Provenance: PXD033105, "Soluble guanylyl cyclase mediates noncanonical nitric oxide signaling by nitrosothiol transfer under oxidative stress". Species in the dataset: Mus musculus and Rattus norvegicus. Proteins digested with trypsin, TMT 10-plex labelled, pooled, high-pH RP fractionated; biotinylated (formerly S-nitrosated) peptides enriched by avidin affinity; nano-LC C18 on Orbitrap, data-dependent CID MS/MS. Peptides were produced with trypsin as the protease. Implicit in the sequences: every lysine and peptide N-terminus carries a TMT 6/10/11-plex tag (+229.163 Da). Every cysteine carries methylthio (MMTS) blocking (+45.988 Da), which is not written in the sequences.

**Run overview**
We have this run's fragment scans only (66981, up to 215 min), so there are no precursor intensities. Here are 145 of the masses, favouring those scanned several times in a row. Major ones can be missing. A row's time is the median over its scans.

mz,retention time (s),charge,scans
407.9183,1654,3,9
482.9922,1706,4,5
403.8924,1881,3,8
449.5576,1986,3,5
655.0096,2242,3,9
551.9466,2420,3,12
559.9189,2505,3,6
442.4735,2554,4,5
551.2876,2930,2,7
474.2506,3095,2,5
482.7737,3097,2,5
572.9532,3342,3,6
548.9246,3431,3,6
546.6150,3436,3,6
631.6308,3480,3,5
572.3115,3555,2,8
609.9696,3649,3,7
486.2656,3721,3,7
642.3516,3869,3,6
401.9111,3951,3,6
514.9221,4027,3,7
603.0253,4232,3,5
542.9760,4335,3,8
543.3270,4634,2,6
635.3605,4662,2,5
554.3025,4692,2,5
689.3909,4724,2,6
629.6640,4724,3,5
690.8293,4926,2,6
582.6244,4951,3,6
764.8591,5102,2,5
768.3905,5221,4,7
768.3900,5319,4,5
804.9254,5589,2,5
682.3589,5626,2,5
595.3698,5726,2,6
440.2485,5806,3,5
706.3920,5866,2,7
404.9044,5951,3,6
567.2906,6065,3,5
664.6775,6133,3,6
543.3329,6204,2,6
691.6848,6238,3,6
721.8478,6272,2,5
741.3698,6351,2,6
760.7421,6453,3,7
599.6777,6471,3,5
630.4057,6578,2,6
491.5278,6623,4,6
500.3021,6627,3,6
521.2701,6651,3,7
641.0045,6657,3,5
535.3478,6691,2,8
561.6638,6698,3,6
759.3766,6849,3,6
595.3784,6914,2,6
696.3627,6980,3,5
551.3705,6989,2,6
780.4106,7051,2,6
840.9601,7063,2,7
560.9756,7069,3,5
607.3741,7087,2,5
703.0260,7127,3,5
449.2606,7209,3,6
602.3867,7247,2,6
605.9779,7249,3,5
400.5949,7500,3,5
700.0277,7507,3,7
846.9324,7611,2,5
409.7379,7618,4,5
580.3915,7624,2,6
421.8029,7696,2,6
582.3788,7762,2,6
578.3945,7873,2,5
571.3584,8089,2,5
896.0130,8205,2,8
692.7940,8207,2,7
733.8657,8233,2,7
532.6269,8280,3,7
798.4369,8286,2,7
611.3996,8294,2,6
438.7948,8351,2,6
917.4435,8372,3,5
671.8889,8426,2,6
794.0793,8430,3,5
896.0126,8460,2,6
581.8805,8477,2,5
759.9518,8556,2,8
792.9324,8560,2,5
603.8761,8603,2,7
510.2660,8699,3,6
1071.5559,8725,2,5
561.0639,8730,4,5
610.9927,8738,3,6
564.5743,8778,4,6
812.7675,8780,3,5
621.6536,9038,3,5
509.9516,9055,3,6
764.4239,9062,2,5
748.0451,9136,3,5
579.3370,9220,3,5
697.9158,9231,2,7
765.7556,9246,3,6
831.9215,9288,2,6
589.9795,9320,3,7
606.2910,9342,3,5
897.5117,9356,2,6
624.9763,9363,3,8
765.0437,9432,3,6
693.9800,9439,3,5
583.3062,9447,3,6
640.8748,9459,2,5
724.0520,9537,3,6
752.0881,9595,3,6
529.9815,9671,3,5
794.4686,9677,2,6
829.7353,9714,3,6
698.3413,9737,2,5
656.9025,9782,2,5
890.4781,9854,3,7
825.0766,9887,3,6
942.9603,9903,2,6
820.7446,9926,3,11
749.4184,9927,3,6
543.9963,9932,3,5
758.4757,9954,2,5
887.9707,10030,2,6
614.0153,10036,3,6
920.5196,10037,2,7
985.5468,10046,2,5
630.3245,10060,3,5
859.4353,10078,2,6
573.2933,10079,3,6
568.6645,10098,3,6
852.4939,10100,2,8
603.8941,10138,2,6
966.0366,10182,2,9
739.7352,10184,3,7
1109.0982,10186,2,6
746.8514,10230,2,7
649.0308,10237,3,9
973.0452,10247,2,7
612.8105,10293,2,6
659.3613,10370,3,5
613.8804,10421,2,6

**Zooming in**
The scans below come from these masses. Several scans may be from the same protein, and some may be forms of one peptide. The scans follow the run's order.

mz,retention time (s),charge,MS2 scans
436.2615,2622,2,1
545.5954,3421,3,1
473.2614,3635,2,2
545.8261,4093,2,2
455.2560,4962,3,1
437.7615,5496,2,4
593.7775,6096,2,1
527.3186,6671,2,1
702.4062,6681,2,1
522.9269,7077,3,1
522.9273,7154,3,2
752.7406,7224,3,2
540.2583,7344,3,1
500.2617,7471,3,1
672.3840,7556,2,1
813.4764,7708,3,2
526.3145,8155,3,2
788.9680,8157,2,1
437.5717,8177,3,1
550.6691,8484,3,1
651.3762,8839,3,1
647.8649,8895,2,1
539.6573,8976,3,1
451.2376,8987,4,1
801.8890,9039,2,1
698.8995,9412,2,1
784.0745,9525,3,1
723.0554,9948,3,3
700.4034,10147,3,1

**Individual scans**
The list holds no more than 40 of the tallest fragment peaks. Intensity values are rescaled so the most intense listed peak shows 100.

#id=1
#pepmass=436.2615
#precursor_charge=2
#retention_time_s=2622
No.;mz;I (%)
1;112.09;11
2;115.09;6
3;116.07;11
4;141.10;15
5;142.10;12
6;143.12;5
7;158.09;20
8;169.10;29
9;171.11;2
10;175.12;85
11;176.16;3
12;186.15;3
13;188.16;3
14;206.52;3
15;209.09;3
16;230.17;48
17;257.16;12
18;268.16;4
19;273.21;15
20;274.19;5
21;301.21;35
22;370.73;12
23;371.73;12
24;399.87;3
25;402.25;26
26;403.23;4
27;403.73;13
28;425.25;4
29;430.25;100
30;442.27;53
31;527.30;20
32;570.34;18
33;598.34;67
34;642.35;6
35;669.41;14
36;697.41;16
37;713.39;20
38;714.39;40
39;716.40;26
Fragment annotation: no assignments
Proposed sequence: no reliable match

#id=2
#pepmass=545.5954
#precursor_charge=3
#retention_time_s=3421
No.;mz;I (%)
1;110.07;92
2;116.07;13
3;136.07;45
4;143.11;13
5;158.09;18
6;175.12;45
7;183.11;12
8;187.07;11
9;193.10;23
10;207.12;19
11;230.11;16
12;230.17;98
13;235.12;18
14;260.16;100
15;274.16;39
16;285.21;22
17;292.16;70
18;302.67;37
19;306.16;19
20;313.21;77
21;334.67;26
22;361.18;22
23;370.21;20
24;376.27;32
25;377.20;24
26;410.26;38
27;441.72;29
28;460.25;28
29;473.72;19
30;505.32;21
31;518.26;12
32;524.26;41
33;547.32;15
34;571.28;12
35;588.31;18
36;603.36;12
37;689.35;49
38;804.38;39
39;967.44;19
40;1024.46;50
Fragment annotation:
175.12 → y_1
361.18 → y_3
460.25 → y_4
588.31 → y_5
689.35 → y_6
804.38 → y_7
967.44 → y_8
1024.46 → y_9
377.20 → b_1
306.16 → b_3^2+
334.67 → b_4^2+
473.72 → b_6^2+
158.09 → y_1-17
571.28 → y_5-17
410.26 → b_2-64
547.32 → b_3-64
524.26 → parent-64^3+
110.07 → immonium H
136.07 → immonium Y
230.17 → cleaved tag
Proposed sequence: M(ox)PHGYDTQVGER
ID confidence: 99%

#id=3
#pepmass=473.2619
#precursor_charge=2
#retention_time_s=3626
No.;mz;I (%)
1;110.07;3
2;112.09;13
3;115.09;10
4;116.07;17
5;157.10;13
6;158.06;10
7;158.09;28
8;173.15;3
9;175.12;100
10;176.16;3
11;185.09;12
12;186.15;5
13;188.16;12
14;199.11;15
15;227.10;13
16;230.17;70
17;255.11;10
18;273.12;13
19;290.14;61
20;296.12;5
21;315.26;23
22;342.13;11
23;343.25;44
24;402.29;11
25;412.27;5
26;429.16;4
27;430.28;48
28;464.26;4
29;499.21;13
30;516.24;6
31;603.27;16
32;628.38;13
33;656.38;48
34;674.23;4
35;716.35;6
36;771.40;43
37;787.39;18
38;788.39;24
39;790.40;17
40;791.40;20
Fragment annotation: no assignments
Proposed sequence: unassigned

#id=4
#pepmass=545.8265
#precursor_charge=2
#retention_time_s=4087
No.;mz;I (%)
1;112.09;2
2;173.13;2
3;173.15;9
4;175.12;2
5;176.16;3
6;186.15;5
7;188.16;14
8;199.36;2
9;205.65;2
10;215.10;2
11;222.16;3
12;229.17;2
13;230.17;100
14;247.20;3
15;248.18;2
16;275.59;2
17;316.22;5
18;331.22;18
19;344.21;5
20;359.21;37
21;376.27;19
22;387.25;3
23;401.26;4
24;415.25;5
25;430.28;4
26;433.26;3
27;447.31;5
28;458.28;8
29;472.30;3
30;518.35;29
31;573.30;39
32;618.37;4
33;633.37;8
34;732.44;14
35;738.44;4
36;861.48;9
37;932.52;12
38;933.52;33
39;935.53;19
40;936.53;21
Fragment annotation: no assignments
Proposed sequence: no reliable match

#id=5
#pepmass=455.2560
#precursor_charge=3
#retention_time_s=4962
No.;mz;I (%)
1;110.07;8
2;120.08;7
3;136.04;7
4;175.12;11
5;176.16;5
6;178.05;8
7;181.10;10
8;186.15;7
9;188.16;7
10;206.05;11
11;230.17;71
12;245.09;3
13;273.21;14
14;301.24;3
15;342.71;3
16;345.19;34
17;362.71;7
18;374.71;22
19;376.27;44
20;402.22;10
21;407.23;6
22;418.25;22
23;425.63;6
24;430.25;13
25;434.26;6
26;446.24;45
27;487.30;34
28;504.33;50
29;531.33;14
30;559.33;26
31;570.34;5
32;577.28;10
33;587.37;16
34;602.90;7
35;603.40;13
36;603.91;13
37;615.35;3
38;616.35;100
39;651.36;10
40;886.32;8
Fragment annotation:
376.27 → y_1
504.33 → y_2
651.36 → y_3
374.71 → y_4^2+
345.19 → b_1
446.24 → b_2
559.33 → b_3
616.35 → b_4
487.30 → y_2-17
587.37 → y_3-64
342.71 → y_4-64^2+
418.25 → a_2
531.33 → a_3
245.09 → int. PM(ox)
230.17 → cleaved tag
Proposed sequence: DTLGPM(ox)QK
ID confidence: 90%

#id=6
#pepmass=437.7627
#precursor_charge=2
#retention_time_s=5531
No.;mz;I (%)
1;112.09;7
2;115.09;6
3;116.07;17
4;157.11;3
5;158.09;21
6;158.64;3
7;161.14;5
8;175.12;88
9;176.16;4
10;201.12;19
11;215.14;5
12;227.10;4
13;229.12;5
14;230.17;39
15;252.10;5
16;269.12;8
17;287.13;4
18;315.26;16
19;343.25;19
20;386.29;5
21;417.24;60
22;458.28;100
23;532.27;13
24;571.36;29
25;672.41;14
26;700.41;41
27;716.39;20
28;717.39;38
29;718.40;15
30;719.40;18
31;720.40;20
Fragment annotation: no assignments
Proposed sequence: unassigned

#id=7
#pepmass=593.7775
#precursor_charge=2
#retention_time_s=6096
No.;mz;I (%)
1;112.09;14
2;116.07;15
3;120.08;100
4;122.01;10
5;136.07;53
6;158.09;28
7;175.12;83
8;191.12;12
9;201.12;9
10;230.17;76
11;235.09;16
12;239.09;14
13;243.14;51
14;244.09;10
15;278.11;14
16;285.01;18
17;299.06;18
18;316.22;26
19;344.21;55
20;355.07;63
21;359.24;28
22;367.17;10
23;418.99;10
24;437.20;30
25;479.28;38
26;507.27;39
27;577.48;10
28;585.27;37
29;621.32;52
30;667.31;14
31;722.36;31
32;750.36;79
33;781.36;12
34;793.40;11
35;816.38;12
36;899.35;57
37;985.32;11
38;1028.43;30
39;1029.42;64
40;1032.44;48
Fragment annotation:
175.12 → y_1
437.20 → y_3
344.21 → b_1
507.27 → b_2
621.32 → b_3
750.36 → b_4
899.35 → b_5
158.09 → y_1-17
316.22 → a_1
479.28 → a_2
722.36 → a_4
585.27 → parent-17^2+
244.09 → int. NE
278.11 → int. YN
112.09 → immonium R-17
136.07 → immonium Y
230.17 → cleaved tag
Proposed sequence: NYNECIR
ID confidence: 98%

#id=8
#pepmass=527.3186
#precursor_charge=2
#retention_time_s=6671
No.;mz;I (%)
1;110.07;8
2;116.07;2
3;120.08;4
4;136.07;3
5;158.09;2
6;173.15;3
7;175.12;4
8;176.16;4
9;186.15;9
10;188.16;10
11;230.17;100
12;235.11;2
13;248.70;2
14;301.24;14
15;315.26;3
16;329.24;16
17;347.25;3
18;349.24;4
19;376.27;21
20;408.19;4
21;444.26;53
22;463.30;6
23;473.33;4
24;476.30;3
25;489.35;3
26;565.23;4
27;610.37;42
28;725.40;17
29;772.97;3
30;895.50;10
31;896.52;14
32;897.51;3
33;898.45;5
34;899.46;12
Fragment annotation: no assignments
Proposed sequence: unidentified

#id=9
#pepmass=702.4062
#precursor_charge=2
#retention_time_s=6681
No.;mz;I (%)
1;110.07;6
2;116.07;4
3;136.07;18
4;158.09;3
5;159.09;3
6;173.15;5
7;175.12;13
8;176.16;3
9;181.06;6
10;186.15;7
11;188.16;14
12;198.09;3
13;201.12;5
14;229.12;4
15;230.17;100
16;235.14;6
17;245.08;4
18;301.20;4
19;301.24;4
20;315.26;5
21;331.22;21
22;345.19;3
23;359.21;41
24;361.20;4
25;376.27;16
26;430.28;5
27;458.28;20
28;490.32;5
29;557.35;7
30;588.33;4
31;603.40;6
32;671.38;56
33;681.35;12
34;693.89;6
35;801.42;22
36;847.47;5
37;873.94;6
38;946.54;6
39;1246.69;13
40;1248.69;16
Fragment annotation:
376.27 → y_1
490.32 → y_2
603.40 → y_3
847.47 → y_5
946.54 → y_6
359.21 → b_1
458.28 → b_2
557.35 → b_3
801.42 → b_5
331.22 → a_1
430.28 → a_2
693.89 → parent-17^2+
230.17 → cleaved tag
Proposed sequence: EVVEDINK
ID confidence: 99%

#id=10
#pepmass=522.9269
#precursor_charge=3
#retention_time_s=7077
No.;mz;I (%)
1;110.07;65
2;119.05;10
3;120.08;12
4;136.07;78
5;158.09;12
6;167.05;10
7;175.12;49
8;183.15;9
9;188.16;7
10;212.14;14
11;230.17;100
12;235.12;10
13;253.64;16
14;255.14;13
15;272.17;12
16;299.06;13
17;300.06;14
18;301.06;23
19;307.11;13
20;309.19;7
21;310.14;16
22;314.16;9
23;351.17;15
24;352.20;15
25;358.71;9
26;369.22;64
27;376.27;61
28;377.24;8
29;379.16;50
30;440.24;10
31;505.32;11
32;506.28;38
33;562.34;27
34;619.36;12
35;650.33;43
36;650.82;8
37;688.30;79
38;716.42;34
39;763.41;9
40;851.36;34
Fragment annotation:
175.12 → y_1
272.17 → y_2
369.22 → y_3
506.28 → y_4
253.64 → y_4^2+
619.36 → y_5
716.42 → y_6
358.71 → y_6^2+
440.24 → y_7^2+
379.16 → b_1
688.30 → b_4
851.36 → b_5
158.09 → y_1-17
255.14 → y_2-17
352.20 → y_3-17
351.17 → a_1
235.12 → int. HP
310.14 → int. PPD
110.07 → immonium H
136.07 → immonium Y
230.17 → cleaved tag
Proposed sequence: CPPDYPIHPPR
ID confidence: 99%

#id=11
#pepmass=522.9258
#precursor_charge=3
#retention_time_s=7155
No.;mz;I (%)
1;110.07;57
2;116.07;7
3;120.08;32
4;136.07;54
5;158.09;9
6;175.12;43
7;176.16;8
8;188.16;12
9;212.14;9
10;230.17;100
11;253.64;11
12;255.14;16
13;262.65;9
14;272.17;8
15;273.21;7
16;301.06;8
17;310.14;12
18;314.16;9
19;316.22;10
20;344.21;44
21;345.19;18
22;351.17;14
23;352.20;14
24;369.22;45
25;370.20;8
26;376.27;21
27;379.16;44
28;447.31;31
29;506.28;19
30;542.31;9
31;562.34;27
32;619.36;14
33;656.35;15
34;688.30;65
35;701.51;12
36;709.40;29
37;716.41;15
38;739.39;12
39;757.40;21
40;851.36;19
Same precursor as scan 10. Shared peaks include scan 10's b_5, y_1, y_2, y_3, y_4, y_4^2+, y_5 and y_6.
Fragment annotation:
175.12 → y_1
272.17 → y_2
369.22 → y_3
506.28 → y_4
253.64 → y_4^2+
619.36 → y_5
716.41 → y_6
379.16 → b_1
688.30 → b_4
851.36 → b_5
158.09 → y_1-17
255.14 → y_2-17
352.20 → y_3-17
351.17 → a_1
310.14 → int. PPD
110.07 → immonium H
136.07 → immonium Y
230.17 → cleaved tag
Proposed sequence: CPPDYPIHPPR
ID confidence: 99%

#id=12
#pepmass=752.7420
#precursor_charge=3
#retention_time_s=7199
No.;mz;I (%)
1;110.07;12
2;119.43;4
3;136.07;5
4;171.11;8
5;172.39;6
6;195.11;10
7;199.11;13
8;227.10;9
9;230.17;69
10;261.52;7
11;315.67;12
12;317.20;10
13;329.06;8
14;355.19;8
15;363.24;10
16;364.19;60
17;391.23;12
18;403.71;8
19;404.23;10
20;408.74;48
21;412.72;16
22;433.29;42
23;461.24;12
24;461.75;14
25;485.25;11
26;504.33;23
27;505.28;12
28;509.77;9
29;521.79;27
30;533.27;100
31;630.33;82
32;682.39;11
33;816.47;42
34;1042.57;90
Fragment annotation:
433.29 → y_2
504.33 → y_3
816.47 → y_6
408.74 → y_6^2+
1042.57 → y_8
521.79 → y_8^2+
317.20 → b_1
404.23 → b_2
533.27 → b_3
630.33 → b_4
505.28 → a_3
171.11 → int. PT-28
195.11 → int. PP
199.11 → int. PT
227.10 → int. EP
391.23 → int. PPPV
230.17 → cleaved tag
Proposed sequence: SSEPPPPPPVPEPTNAGK
ID confidence: 90%

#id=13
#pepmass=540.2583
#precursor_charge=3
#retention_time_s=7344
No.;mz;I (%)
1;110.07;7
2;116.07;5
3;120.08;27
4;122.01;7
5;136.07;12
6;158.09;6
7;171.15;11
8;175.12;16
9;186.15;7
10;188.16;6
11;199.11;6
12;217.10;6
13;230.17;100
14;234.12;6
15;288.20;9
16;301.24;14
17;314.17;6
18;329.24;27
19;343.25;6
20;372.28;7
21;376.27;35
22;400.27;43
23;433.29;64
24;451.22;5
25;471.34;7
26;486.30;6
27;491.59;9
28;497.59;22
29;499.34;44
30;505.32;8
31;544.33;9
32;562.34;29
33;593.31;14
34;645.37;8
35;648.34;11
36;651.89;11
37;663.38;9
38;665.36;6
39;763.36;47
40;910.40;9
Fragment annotation:
376.27 → y_1
433.29 → y_2
562.34 → y_3
329.24 → b_1
400.27 → b_2
499.34 → b_3
648.34 → b_4
763.36 → b_5
910.40 → b_6
544.33 → y_3-18
645.37 → y_4-64
301.24 → a_1
372.28 → a_2
471.34 → a_3
230.17 → cleaved tag
Proposed sequence: VAVCDM(ox)M(ox)EGK
ID confidence: 99%

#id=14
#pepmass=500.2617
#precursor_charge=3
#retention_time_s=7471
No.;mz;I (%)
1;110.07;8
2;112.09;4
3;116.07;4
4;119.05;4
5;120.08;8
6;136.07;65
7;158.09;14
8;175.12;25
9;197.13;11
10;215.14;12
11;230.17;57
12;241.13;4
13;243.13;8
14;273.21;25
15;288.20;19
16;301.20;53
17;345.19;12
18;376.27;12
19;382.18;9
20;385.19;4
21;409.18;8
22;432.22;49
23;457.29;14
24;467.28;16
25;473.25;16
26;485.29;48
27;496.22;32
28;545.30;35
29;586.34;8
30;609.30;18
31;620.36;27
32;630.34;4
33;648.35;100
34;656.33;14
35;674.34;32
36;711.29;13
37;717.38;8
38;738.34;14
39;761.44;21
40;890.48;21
Fragment annotation:
175.12 → y_1
409.18 → y_3
496.22 → y_4
609.30 → y_5
738.34 → y_6
301.20 → b_1
485.29 → b_3
648.35 → b_4
761.44 → b_5
890.48 → b_6
158.09 → y_1-17
345.19 → y_3-64
432.22 → y_4-64
545.30 → y_5-64
674.34 → y_6-64
467.28 → b_3-18
630.34 → b_4-18
273.21 → a_1
457.29 → a_3
620.36 → a_4
215.14 → int. LE-28
243.13 → int. LE
112.09 → immonium R-17
136.07 → immonium Y
230.17 → cleaved tag
Proposed sequence: APSYLEISSM(ox)R
ID confidence: 99%

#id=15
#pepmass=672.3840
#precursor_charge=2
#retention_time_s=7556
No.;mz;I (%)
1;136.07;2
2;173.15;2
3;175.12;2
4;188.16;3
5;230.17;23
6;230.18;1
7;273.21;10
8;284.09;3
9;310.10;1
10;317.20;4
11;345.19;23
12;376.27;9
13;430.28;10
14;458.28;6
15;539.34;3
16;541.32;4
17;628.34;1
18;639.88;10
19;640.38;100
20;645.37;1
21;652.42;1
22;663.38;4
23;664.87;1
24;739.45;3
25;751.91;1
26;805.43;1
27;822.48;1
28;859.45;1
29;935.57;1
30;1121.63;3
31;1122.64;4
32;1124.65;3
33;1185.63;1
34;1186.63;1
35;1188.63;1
Fragment annotation:
376.27 → y_1
539.34 → y_2
652.42 → y_3
739.45 → y_4
345.19 → b_1
458.28 → b_2
805.43 → b_5
822.48 → y_5-64
935.57 → y_6-64
541.32 → b_3-64
628.34 → b_4-64
317.20 → a_1
430.28 → a_2
640.38 → parent-64^2+
663.38 → parent-18^2+
136.07 → immonium Y
230.17 → cleaved tag
Proposed sequence: DIM(ox)SIYK
ID confidence: 99%

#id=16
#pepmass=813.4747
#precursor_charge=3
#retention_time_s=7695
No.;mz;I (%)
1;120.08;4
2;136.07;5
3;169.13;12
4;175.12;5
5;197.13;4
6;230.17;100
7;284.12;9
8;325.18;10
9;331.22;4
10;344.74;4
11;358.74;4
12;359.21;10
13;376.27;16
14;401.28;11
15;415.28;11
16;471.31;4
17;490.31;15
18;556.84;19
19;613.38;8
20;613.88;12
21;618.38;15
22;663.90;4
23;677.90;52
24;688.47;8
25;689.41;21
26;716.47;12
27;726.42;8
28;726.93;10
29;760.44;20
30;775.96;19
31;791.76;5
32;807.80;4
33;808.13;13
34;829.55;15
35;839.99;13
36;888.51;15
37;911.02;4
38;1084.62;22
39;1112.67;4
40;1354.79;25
Fragment annotation:
376.27 → y_1
490.31 → y_2
618.38 → y_3
689.41 → y_4
760.44 → y_5
888.51 → y_6
1084.62 → y_8
359.21 → b_1
716.47 → b_2
358.74 → b_2^2+
829.55 → b_3
415.28 → b_3^2+
1112.67 → b_6
556.84 → b_6^2+
613.38 → b_7^2+
1354.79 → b_8
677.90 → b_8^2+
726.42 → b_9^2+
775.96 → b_10^2+
839.99 → b_11^2+
911.02 → b_13^2+
331.22 → a_1
688.47 → a_2
807.80 → parent-17^3+
169.13 → int. PV-28
197.13 → int. PV
284.12 → int. PGE
325.18 → int. PVQ
230.17 → cleaved tag
613.88 → b_7^2+ isotope
726.93 → b_9^2+ isotope
Proposed sequence: EKLPGELEPVQAAQNK
ID confidence: 99%

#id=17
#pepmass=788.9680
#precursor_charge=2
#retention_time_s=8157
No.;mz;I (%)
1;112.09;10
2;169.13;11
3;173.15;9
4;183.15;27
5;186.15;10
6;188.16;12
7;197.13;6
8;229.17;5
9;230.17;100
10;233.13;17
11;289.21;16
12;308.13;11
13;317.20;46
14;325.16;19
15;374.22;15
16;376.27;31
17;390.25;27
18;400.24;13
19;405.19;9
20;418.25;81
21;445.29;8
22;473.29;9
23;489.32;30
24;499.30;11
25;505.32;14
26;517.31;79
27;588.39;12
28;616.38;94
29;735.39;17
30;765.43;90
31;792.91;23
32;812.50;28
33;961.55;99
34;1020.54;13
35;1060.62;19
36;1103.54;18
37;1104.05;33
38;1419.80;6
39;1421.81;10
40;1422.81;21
Fragment annotation:
376.27 → y_1
505.32 → y_2
765.43 → y_4
961.55 → y_6
1060.62 → y_7
317.20 → b_1
418.25 → b_2
517.31 → b_3
616.38 → b_4
812.50 → b_6
400.24 → b_2-18
499.30 → b_3-18
289.21 → a_1
390.25 → a_2
489.32 → a_3
588.39 → a_4
169.13 → int. VP-28
197.13 → int. VP
230.17 → cleaved tag
Proposed sequence: STVVPVPYEK
ID confidence: 99%

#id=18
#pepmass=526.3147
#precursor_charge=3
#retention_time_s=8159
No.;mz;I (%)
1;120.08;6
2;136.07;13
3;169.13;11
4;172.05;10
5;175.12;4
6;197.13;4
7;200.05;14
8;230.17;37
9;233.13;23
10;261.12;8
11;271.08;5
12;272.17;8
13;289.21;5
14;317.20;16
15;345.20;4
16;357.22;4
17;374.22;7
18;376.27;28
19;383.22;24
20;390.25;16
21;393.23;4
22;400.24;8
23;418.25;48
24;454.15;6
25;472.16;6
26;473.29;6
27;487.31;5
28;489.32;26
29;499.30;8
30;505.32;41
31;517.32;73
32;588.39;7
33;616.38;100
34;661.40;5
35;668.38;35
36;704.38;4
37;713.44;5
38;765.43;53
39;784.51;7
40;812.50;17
The same neutral mass as scan 17, in a different charge state and at about the same time. Recurring here: scan 17's b_1, b_2, b_3, b_4, b_6, y_1, y_2 and y_4.
Fragment annotation:
376.27 → y_1
505.32 → y_2
668.38 → y_3
765.43 → y_4
383.22 → y_4^2+
317.20 → b_1
418.25 → b_2
517.32 → b_3
616.38 → b_4
713.44 → b_5
812.50 → b_6
487.31 → y_2-18
400.24 → b_2-18
499.30 → b_3-18
289.21 → a_1
390.25 → a_2
489.32 → a_3
588.39 → a_4
784.51 → a_6
169.13 → int. VP-28
197.13 → int. VP
233.13 → int. PY-28
261.12 → int. PY
136.07 → immonium Y
230.17 → cleaved tag
Proposed sequence: STVVPVPYEK
ID confidence: 99%

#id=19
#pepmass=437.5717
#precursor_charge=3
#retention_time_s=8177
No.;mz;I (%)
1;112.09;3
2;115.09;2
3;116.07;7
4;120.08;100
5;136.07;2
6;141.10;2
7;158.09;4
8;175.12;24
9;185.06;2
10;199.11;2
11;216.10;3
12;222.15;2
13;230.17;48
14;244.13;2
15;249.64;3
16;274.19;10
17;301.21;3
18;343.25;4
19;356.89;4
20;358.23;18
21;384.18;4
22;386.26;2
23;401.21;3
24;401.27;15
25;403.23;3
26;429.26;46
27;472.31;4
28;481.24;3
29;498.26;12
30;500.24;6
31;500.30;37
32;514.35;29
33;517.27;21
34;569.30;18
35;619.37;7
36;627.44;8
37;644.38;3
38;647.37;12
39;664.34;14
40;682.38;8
Fragment annotation:
175.12 → y_1
274.19 → y_2
403.23 → y_3
517.27 → y_4
664.34 → y_5
301.21 → b_1
358.23 → b_2
429.26 → b_3
500.30 → b_4
647.37 → b_5
158.09 → y_1-17
500.24 → y_4-17
401.27 → a_3
472.31 → a_4
619.37 → a_5
112.09 → immonium R-17
120.08 → immonium F
230.17 → cleaved tag
Proposed sequence: AGAAFFNEVR
ID confidence: 99%

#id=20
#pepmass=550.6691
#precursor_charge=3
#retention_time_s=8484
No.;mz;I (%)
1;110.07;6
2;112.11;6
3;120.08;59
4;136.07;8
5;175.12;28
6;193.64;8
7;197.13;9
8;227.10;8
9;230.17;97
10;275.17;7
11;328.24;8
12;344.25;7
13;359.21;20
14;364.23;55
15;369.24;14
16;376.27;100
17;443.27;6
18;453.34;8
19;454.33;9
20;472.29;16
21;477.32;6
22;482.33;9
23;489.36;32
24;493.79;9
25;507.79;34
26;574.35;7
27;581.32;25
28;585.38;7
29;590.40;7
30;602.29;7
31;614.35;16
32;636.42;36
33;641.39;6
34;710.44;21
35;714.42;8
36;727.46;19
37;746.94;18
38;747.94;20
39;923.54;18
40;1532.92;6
Fragment annotation:
376.27 → y_1
489.36 → y_2
636.42 → y_3
923.54 → y_6
193.64 → b_1^2+
727.46 → b_4
364.23 → b_4^2+
443.27 → b_6^2+
507.79 → b_7^2+
581.32 → b_8^2+
482.33 → b_2-17
710.44 → b_4-17
120.08 → immonium F
230.17 → cleaved tag
Proposed sequence: RILDSAEFIK
ID confidence: 99%

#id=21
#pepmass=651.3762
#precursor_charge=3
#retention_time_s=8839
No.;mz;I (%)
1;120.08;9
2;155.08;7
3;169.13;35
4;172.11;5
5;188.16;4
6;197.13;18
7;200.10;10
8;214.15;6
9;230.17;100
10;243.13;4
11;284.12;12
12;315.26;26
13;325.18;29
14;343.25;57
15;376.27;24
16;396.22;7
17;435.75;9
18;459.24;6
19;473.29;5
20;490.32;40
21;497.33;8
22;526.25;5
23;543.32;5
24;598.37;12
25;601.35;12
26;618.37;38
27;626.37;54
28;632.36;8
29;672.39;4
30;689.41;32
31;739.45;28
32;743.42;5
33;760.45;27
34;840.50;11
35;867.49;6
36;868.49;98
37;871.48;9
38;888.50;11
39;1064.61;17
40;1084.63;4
Relative to scan 16, this peptide measures about 486.30 Da lighter. Recurring here: that scan's y_1, y_2, y_3, y_4, y_5, y_6 and y_8. Shifted by that mass: that scan's b_3 to 343.25 (b_1 here), b_6 to 626.37 (b_4 here), b_8 to 868.49 (b_6 here).
Fragment annotation:
376.27 → y_1
490.32 → y_2
618.37 → y_3
689.41 → y_4
760.45 → y_5
888.50 → y_6
1084.63 → y_8
343.25 → b_1
497.33 → b_3
626.37 → b_4
739.45 → b_5
868.49 → b_6
1064.61 → b_8
473.29 → y_2-17
601.35 → y_3-17
672.39 → y_4-17
743.42 → y_5-17
871.48 → y_6-17
315.26 → a_1
598.37 → a_4
840.50 → a_6
155.08 → int. PG
169.13 → int. PV-28
172.11 → int. QA-28
197.13 → int. PV
200.10 → int. QA
243.13 → int. EL
284.12 → int. PGE
325.18 → int. PVQ
396.22 → int. PVQA
526.25 → int. PGELE
230.17 → cleaved tag
Proposed sequence: LPGELEPVQAAQNK
ID confidence: 99%

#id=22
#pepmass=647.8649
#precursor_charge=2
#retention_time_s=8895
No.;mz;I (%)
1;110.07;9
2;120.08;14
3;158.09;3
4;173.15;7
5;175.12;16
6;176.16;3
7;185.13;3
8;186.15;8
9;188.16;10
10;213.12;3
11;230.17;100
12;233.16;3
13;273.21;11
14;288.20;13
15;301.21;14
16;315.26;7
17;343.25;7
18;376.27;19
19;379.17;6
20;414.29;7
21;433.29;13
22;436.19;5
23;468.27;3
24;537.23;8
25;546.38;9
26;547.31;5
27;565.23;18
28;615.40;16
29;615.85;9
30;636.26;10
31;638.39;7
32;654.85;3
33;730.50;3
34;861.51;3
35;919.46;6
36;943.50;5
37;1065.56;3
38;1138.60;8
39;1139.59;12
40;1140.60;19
Fragment annotation:
376.27 → y_1
546.38 → y_3
730.50 → y_5
379.17 → b_1
436.19 → b_2
565.23 → b_3
636.26 → b_4
919.46 → b_7
537.23 → a_3
230.17 → cleaved tag
Proposed sequence: CGEALGLK
ID confidence: 98%

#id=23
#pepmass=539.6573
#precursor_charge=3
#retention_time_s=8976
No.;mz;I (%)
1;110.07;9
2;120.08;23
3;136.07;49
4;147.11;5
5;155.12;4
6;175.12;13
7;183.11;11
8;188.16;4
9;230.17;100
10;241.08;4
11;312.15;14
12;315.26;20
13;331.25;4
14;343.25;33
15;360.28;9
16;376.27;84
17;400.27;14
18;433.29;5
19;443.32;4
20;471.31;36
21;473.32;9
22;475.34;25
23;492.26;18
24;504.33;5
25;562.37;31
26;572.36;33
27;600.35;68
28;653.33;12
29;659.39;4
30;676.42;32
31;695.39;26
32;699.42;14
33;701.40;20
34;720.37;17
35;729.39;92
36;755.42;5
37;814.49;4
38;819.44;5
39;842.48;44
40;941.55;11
Fragment annotation:
376.27 → y_1
475.34 → y_2
562.37 → y_3
676.42 → y_4
343.25 → b_1
471.31 → b_2
600.35 → b_3
729.39 → b_4
842.48 → b_5
941.55 → b_6
659.39 → y_4-17
315.26 → a_1
443.32 → a_2
572.36 → a_3
701.40 → a_4
814.49 → a_5
230.17 → cleaved tag
Proposed sequence: LQEEIVNSVK
ID confidence: 99%

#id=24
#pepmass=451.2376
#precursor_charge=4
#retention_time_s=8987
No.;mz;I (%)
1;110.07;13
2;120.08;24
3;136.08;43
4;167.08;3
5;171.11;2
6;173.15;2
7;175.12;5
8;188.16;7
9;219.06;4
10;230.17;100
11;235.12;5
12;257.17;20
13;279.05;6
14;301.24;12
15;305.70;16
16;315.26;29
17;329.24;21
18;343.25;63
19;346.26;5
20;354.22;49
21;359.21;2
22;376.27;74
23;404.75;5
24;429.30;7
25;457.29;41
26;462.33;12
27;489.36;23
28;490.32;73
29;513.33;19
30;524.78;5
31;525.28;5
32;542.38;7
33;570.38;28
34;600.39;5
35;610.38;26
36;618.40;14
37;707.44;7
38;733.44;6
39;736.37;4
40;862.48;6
Fragment annotation:
376.27 → y_1
513.33 → y_2
257.17 → y_2^2+
610.38 → y_3
305.70 → y_3^2+
707.44 → y_4
354.22 → y_4^2+
404.75 → y_5^2+
343.25 → b_1
490.32 → b_2
736.37 → b_4
524.78 → y_7-18^2+
315.26 → a_1
462.33 → a_2
235.12 → int. PH
279.05 → int. CE
110.07 → immonium H
120.08 → immonium F
230.17 → cleaved tag
525.28 → y_7-18^2+ isotope
Proposed sequence: LFPCEETPPHK
ID confidence: 99%

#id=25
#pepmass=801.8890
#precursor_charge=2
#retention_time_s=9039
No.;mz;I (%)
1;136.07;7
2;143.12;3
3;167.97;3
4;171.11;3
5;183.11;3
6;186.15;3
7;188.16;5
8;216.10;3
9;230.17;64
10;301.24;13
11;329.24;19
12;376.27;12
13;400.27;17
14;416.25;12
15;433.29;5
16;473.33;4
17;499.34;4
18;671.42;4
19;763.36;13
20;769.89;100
Against scan 13, the neutral mass is about 15.99 Da lighter. Recurring here: scan 13's b_1, b_2, b_3, b_5, y_1 and y_2.
Fragment annotation:
376.27 → y_1
433.29 → y_2
329.24 → b_1
400.27 → b_2
499.34 → b_3
763.36 → b_5
301.24 → a_1
769.89 → parent-64^2+
230.17 → cleaved tag
Proposed sequence: VAVCDMM(ox)EGK
ID confidence: 50%
Runners-up: VAVCDM(ox)MEGK (prob. 50%)
Too few site-determining ions to place the modification firmly.

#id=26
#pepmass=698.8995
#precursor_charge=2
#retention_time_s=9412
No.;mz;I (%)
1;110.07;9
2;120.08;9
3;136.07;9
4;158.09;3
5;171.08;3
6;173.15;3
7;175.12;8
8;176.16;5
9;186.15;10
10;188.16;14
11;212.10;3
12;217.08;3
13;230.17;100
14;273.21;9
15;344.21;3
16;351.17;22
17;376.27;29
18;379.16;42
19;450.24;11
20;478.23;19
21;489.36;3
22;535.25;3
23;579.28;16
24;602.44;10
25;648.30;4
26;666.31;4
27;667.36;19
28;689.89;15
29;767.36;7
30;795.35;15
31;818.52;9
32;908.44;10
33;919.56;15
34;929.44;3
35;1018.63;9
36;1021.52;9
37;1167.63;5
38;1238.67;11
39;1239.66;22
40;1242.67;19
Fragment annotation:
376.27 → y_1
489.36 → y_2
602.44 → y_3
818.52 → y_5
919.56 → y_6
1018.63 → y_7
379.16 → b_1
478.23 → b_2
579.28 → b_3
666.31 → b_4
795.35 → b_5
908.44 → b_6
1021.52 → b_7
648.30 → b_4-18
351.17 → a_1
450.24 → a_2
767.36 → a_5
689.89 → parent-18^2+
217.08 → int. SE
230.17 → cleaved tag
Proposed sequence: CVTSELLK
ID confidence: 99%

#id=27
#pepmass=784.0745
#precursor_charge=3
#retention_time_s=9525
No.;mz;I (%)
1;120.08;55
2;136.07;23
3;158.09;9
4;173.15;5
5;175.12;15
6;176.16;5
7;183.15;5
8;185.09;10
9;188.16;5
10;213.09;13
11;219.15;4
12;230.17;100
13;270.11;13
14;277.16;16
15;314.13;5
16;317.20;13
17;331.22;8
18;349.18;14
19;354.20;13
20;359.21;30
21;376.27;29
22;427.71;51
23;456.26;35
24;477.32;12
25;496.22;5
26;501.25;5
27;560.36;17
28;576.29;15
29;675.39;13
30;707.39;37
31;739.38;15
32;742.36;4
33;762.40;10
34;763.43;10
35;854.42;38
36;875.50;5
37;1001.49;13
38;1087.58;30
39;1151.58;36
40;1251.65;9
Fragment annotation:
376.27 → y_1
477.32 → y_2
739.38 → y_4
1151.58 → y_8
576.29 → y_8^2+
359.21 → b_1
456.26 → b_2
707.39 → b_5
854.42 → b_6
1001.49 → b_7
560.36 → y_3-64
675.39 → y_4-64
875.50 → y_6-64
1087.58 → y_8-64
331.22 → a_1
185.09 → int. PD-28
213.09 → int. PD
314.13 → int. PDT
349.18 → int. PPPG
496.22 → int. PPPGM(ox)
120.08 → immonium F
230.17 → cleaved tag
Proposed sequence: EPPPGM(ox)FVVPDTVDM(ox)TK
ID confidence: 90%

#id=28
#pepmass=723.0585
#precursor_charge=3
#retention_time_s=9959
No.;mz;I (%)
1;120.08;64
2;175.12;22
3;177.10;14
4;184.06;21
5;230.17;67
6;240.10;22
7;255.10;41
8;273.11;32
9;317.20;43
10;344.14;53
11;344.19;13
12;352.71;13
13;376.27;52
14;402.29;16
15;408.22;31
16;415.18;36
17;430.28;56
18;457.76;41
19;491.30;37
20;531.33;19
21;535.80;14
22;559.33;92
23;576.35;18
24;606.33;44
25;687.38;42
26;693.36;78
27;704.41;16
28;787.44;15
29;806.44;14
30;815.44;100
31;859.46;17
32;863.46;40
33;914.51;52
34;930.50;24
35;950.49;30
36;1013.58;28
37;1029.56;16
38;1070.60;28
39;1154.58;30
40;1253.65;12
Fragment annotation:
376.27 → y_1
491.30 → y_2
606.33 → y_3
693.36 → y_4
806.44 → y_5
863.46 → y_6
950.49 → y_7
1154.58 → y_9
1253.65 → y_10
317.20 → b_1
430.28 → b_2
559.33 → b_3
687.38 → b_4
815.44 → b_5
914.51 → b_6
1013.58 → b_7
1070.60 → b_8
402.29 → a_2
531.33 → a_3
787.44 → a_5
120.08 → immonium F
230.17 → cleaved tag
Proposed sequence: SIEQQVVGFSGLSDDK
ID confidence: 99%

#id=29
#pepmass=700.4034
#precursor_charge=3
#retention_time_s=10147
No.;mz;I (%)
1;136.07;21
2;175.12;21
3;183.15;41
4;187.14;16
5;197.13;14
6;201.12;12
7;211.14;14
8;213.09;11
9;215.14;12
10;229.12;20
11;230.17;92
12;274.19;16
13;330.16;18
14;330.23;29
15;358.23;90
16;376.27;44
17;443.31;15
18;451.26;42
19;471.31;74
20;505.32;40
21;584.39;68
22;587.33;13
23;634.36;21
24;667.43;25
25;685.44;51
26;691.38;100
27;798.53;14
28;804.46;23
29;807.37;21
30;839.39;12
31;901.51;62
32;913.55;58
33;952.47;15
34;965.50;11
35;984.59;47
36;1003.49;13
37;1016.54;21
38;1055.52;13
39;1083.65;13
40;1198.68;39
Fragment annotation:
376.27 → y_1
505.32 → y_2
634.36 → y_3
691.38 → y_4
804.46 → y_5
901.51 → y_6
451.26 → y_6^2+
1016.54 → y_7
358.23 → b_1
471.31 → b_2
584.39 → b_3
685.44 → b_4
798.53 → b_5
913.55 → b_6
984.59 → b_7
1083.65 → b_8
1198.68 → b_9
667.43 → b_4-18
330.23 → a_1
443.31 → a_2
183.15 → int. PL-28
187.14 → int. LT-28
197.13 → int. LT-18
201.12 → int. LD-28
211.14 → int. PL
213.09 → int. DP
215.14 → int. LT
229.12 → int. LD
330.16 → int. TLD
230.17 → cleaved tag
Proposed sequence: QLLTLDAVDPLGEEK
ID confidence: 99%

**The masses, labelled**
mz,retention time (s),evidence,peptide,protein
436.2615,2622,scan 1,not assigned,-
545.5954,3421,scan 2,M(ox)PHGYDTQVGER,Abcb7
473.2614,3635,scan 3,not assigned,-
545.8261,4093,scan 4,not assigned,-
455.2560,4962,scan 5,DTLGPM(ox)QK,Eif3g
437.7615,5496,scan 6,not assigned,-
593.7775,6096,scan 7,NYNECIR,Ube2z
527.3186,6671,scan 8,not assigned,-
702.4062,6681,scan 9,EVVEDINK,Bag5
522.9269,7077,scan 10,CPPDYPIHPPR,Ube2z
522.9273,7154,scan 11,CPPDYPIHPPR,Ube2z
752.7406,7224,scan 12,SSEPPPPPPVPEPTNAGK,Gtf2i
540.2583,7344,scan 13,VAVCDM(ox)M(ox)EGK,Ube2z
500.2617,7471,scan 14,APSYLEISSM(ox)R,Gtf2i
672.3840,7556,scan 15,DIM(ox)SIYK,Ube2z
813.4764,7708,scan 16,EKLPGELEPVQAAQNK,Eif3g
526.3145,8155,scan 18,STVVPVPYEK,Gtf2i
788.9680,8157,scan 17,STVVPVPYEK,Gtf2i
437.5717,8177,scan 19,AGAAFFNEVR,Abcb7
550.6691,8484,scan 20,RILDSAEFIK,Gtf2i
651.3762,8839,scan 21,LPGELEPVQAAQNK,Eif3g
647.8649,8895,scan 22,CGEALGLK,Gtf2i
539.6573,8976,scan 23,LQEEIVNSVK,Abcb7
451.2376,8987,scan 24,LFPCEETPPHK,Bag5
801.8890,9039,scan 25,VAVCDMM(ox)EGK (site uncertain),Ube2z
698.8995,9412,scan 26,CVTSELLK,Eif3g
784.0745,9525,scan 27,EPPPGM(ox)FVVPDTVDM(ox)TK,Ube2z
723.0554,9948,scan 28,SIEQQVVGFSGLSDDK,Bag5
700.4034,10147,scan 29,QLLTLDAVDPLGEEK,Bag5

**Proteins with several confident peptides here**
- Scans 2, 19 and 23: 3 peptides of Iron-sulfur clusters transporter ABCB7, mitochondrial (Abcb7, Q704E8, Rattus norvegicus). These scans cover residues 201-210, 594-605 and 736-745 of its 752 residues.
- Scans 5, 16, 21 and 26: 4 peptides of Eukaryotic translation initiation factor 3 subunit G (Eif3g, Q5RK09, Rattus norvegicus). These scans cover residues 25-32, 173-180 and 194-209 of its 320 residues.
- Scans 7, 10, 11, 13, 15, 25 and 27: 5 peptides of Ubiquitin-conjugating enzyme E2 Z (Ube2z, Q3B7D1, Rattus norvegicus). These scans cover residues 109-132, 156-166, 241-247 and 253-262 of its 356 residues.
- Scans 9, 24, 28 and 29: 4 peptides of BAG family molecular chaperone regulator 5 (Bag5, Q5QJC9, Rattus norvegicus). These scans cover residues 22-37, 244-251, 357-367 and 405-419 of its 447 residues.
- Scans 12, 14, 17, 18, 20 and 22: 5 peptides of General transcription factor II-I (Gtf2i, Q5U2Y1, Rattus norvegicus). These scans cover residues 131-140, 307-324, 726-733 and 898-918 of its 979 residues.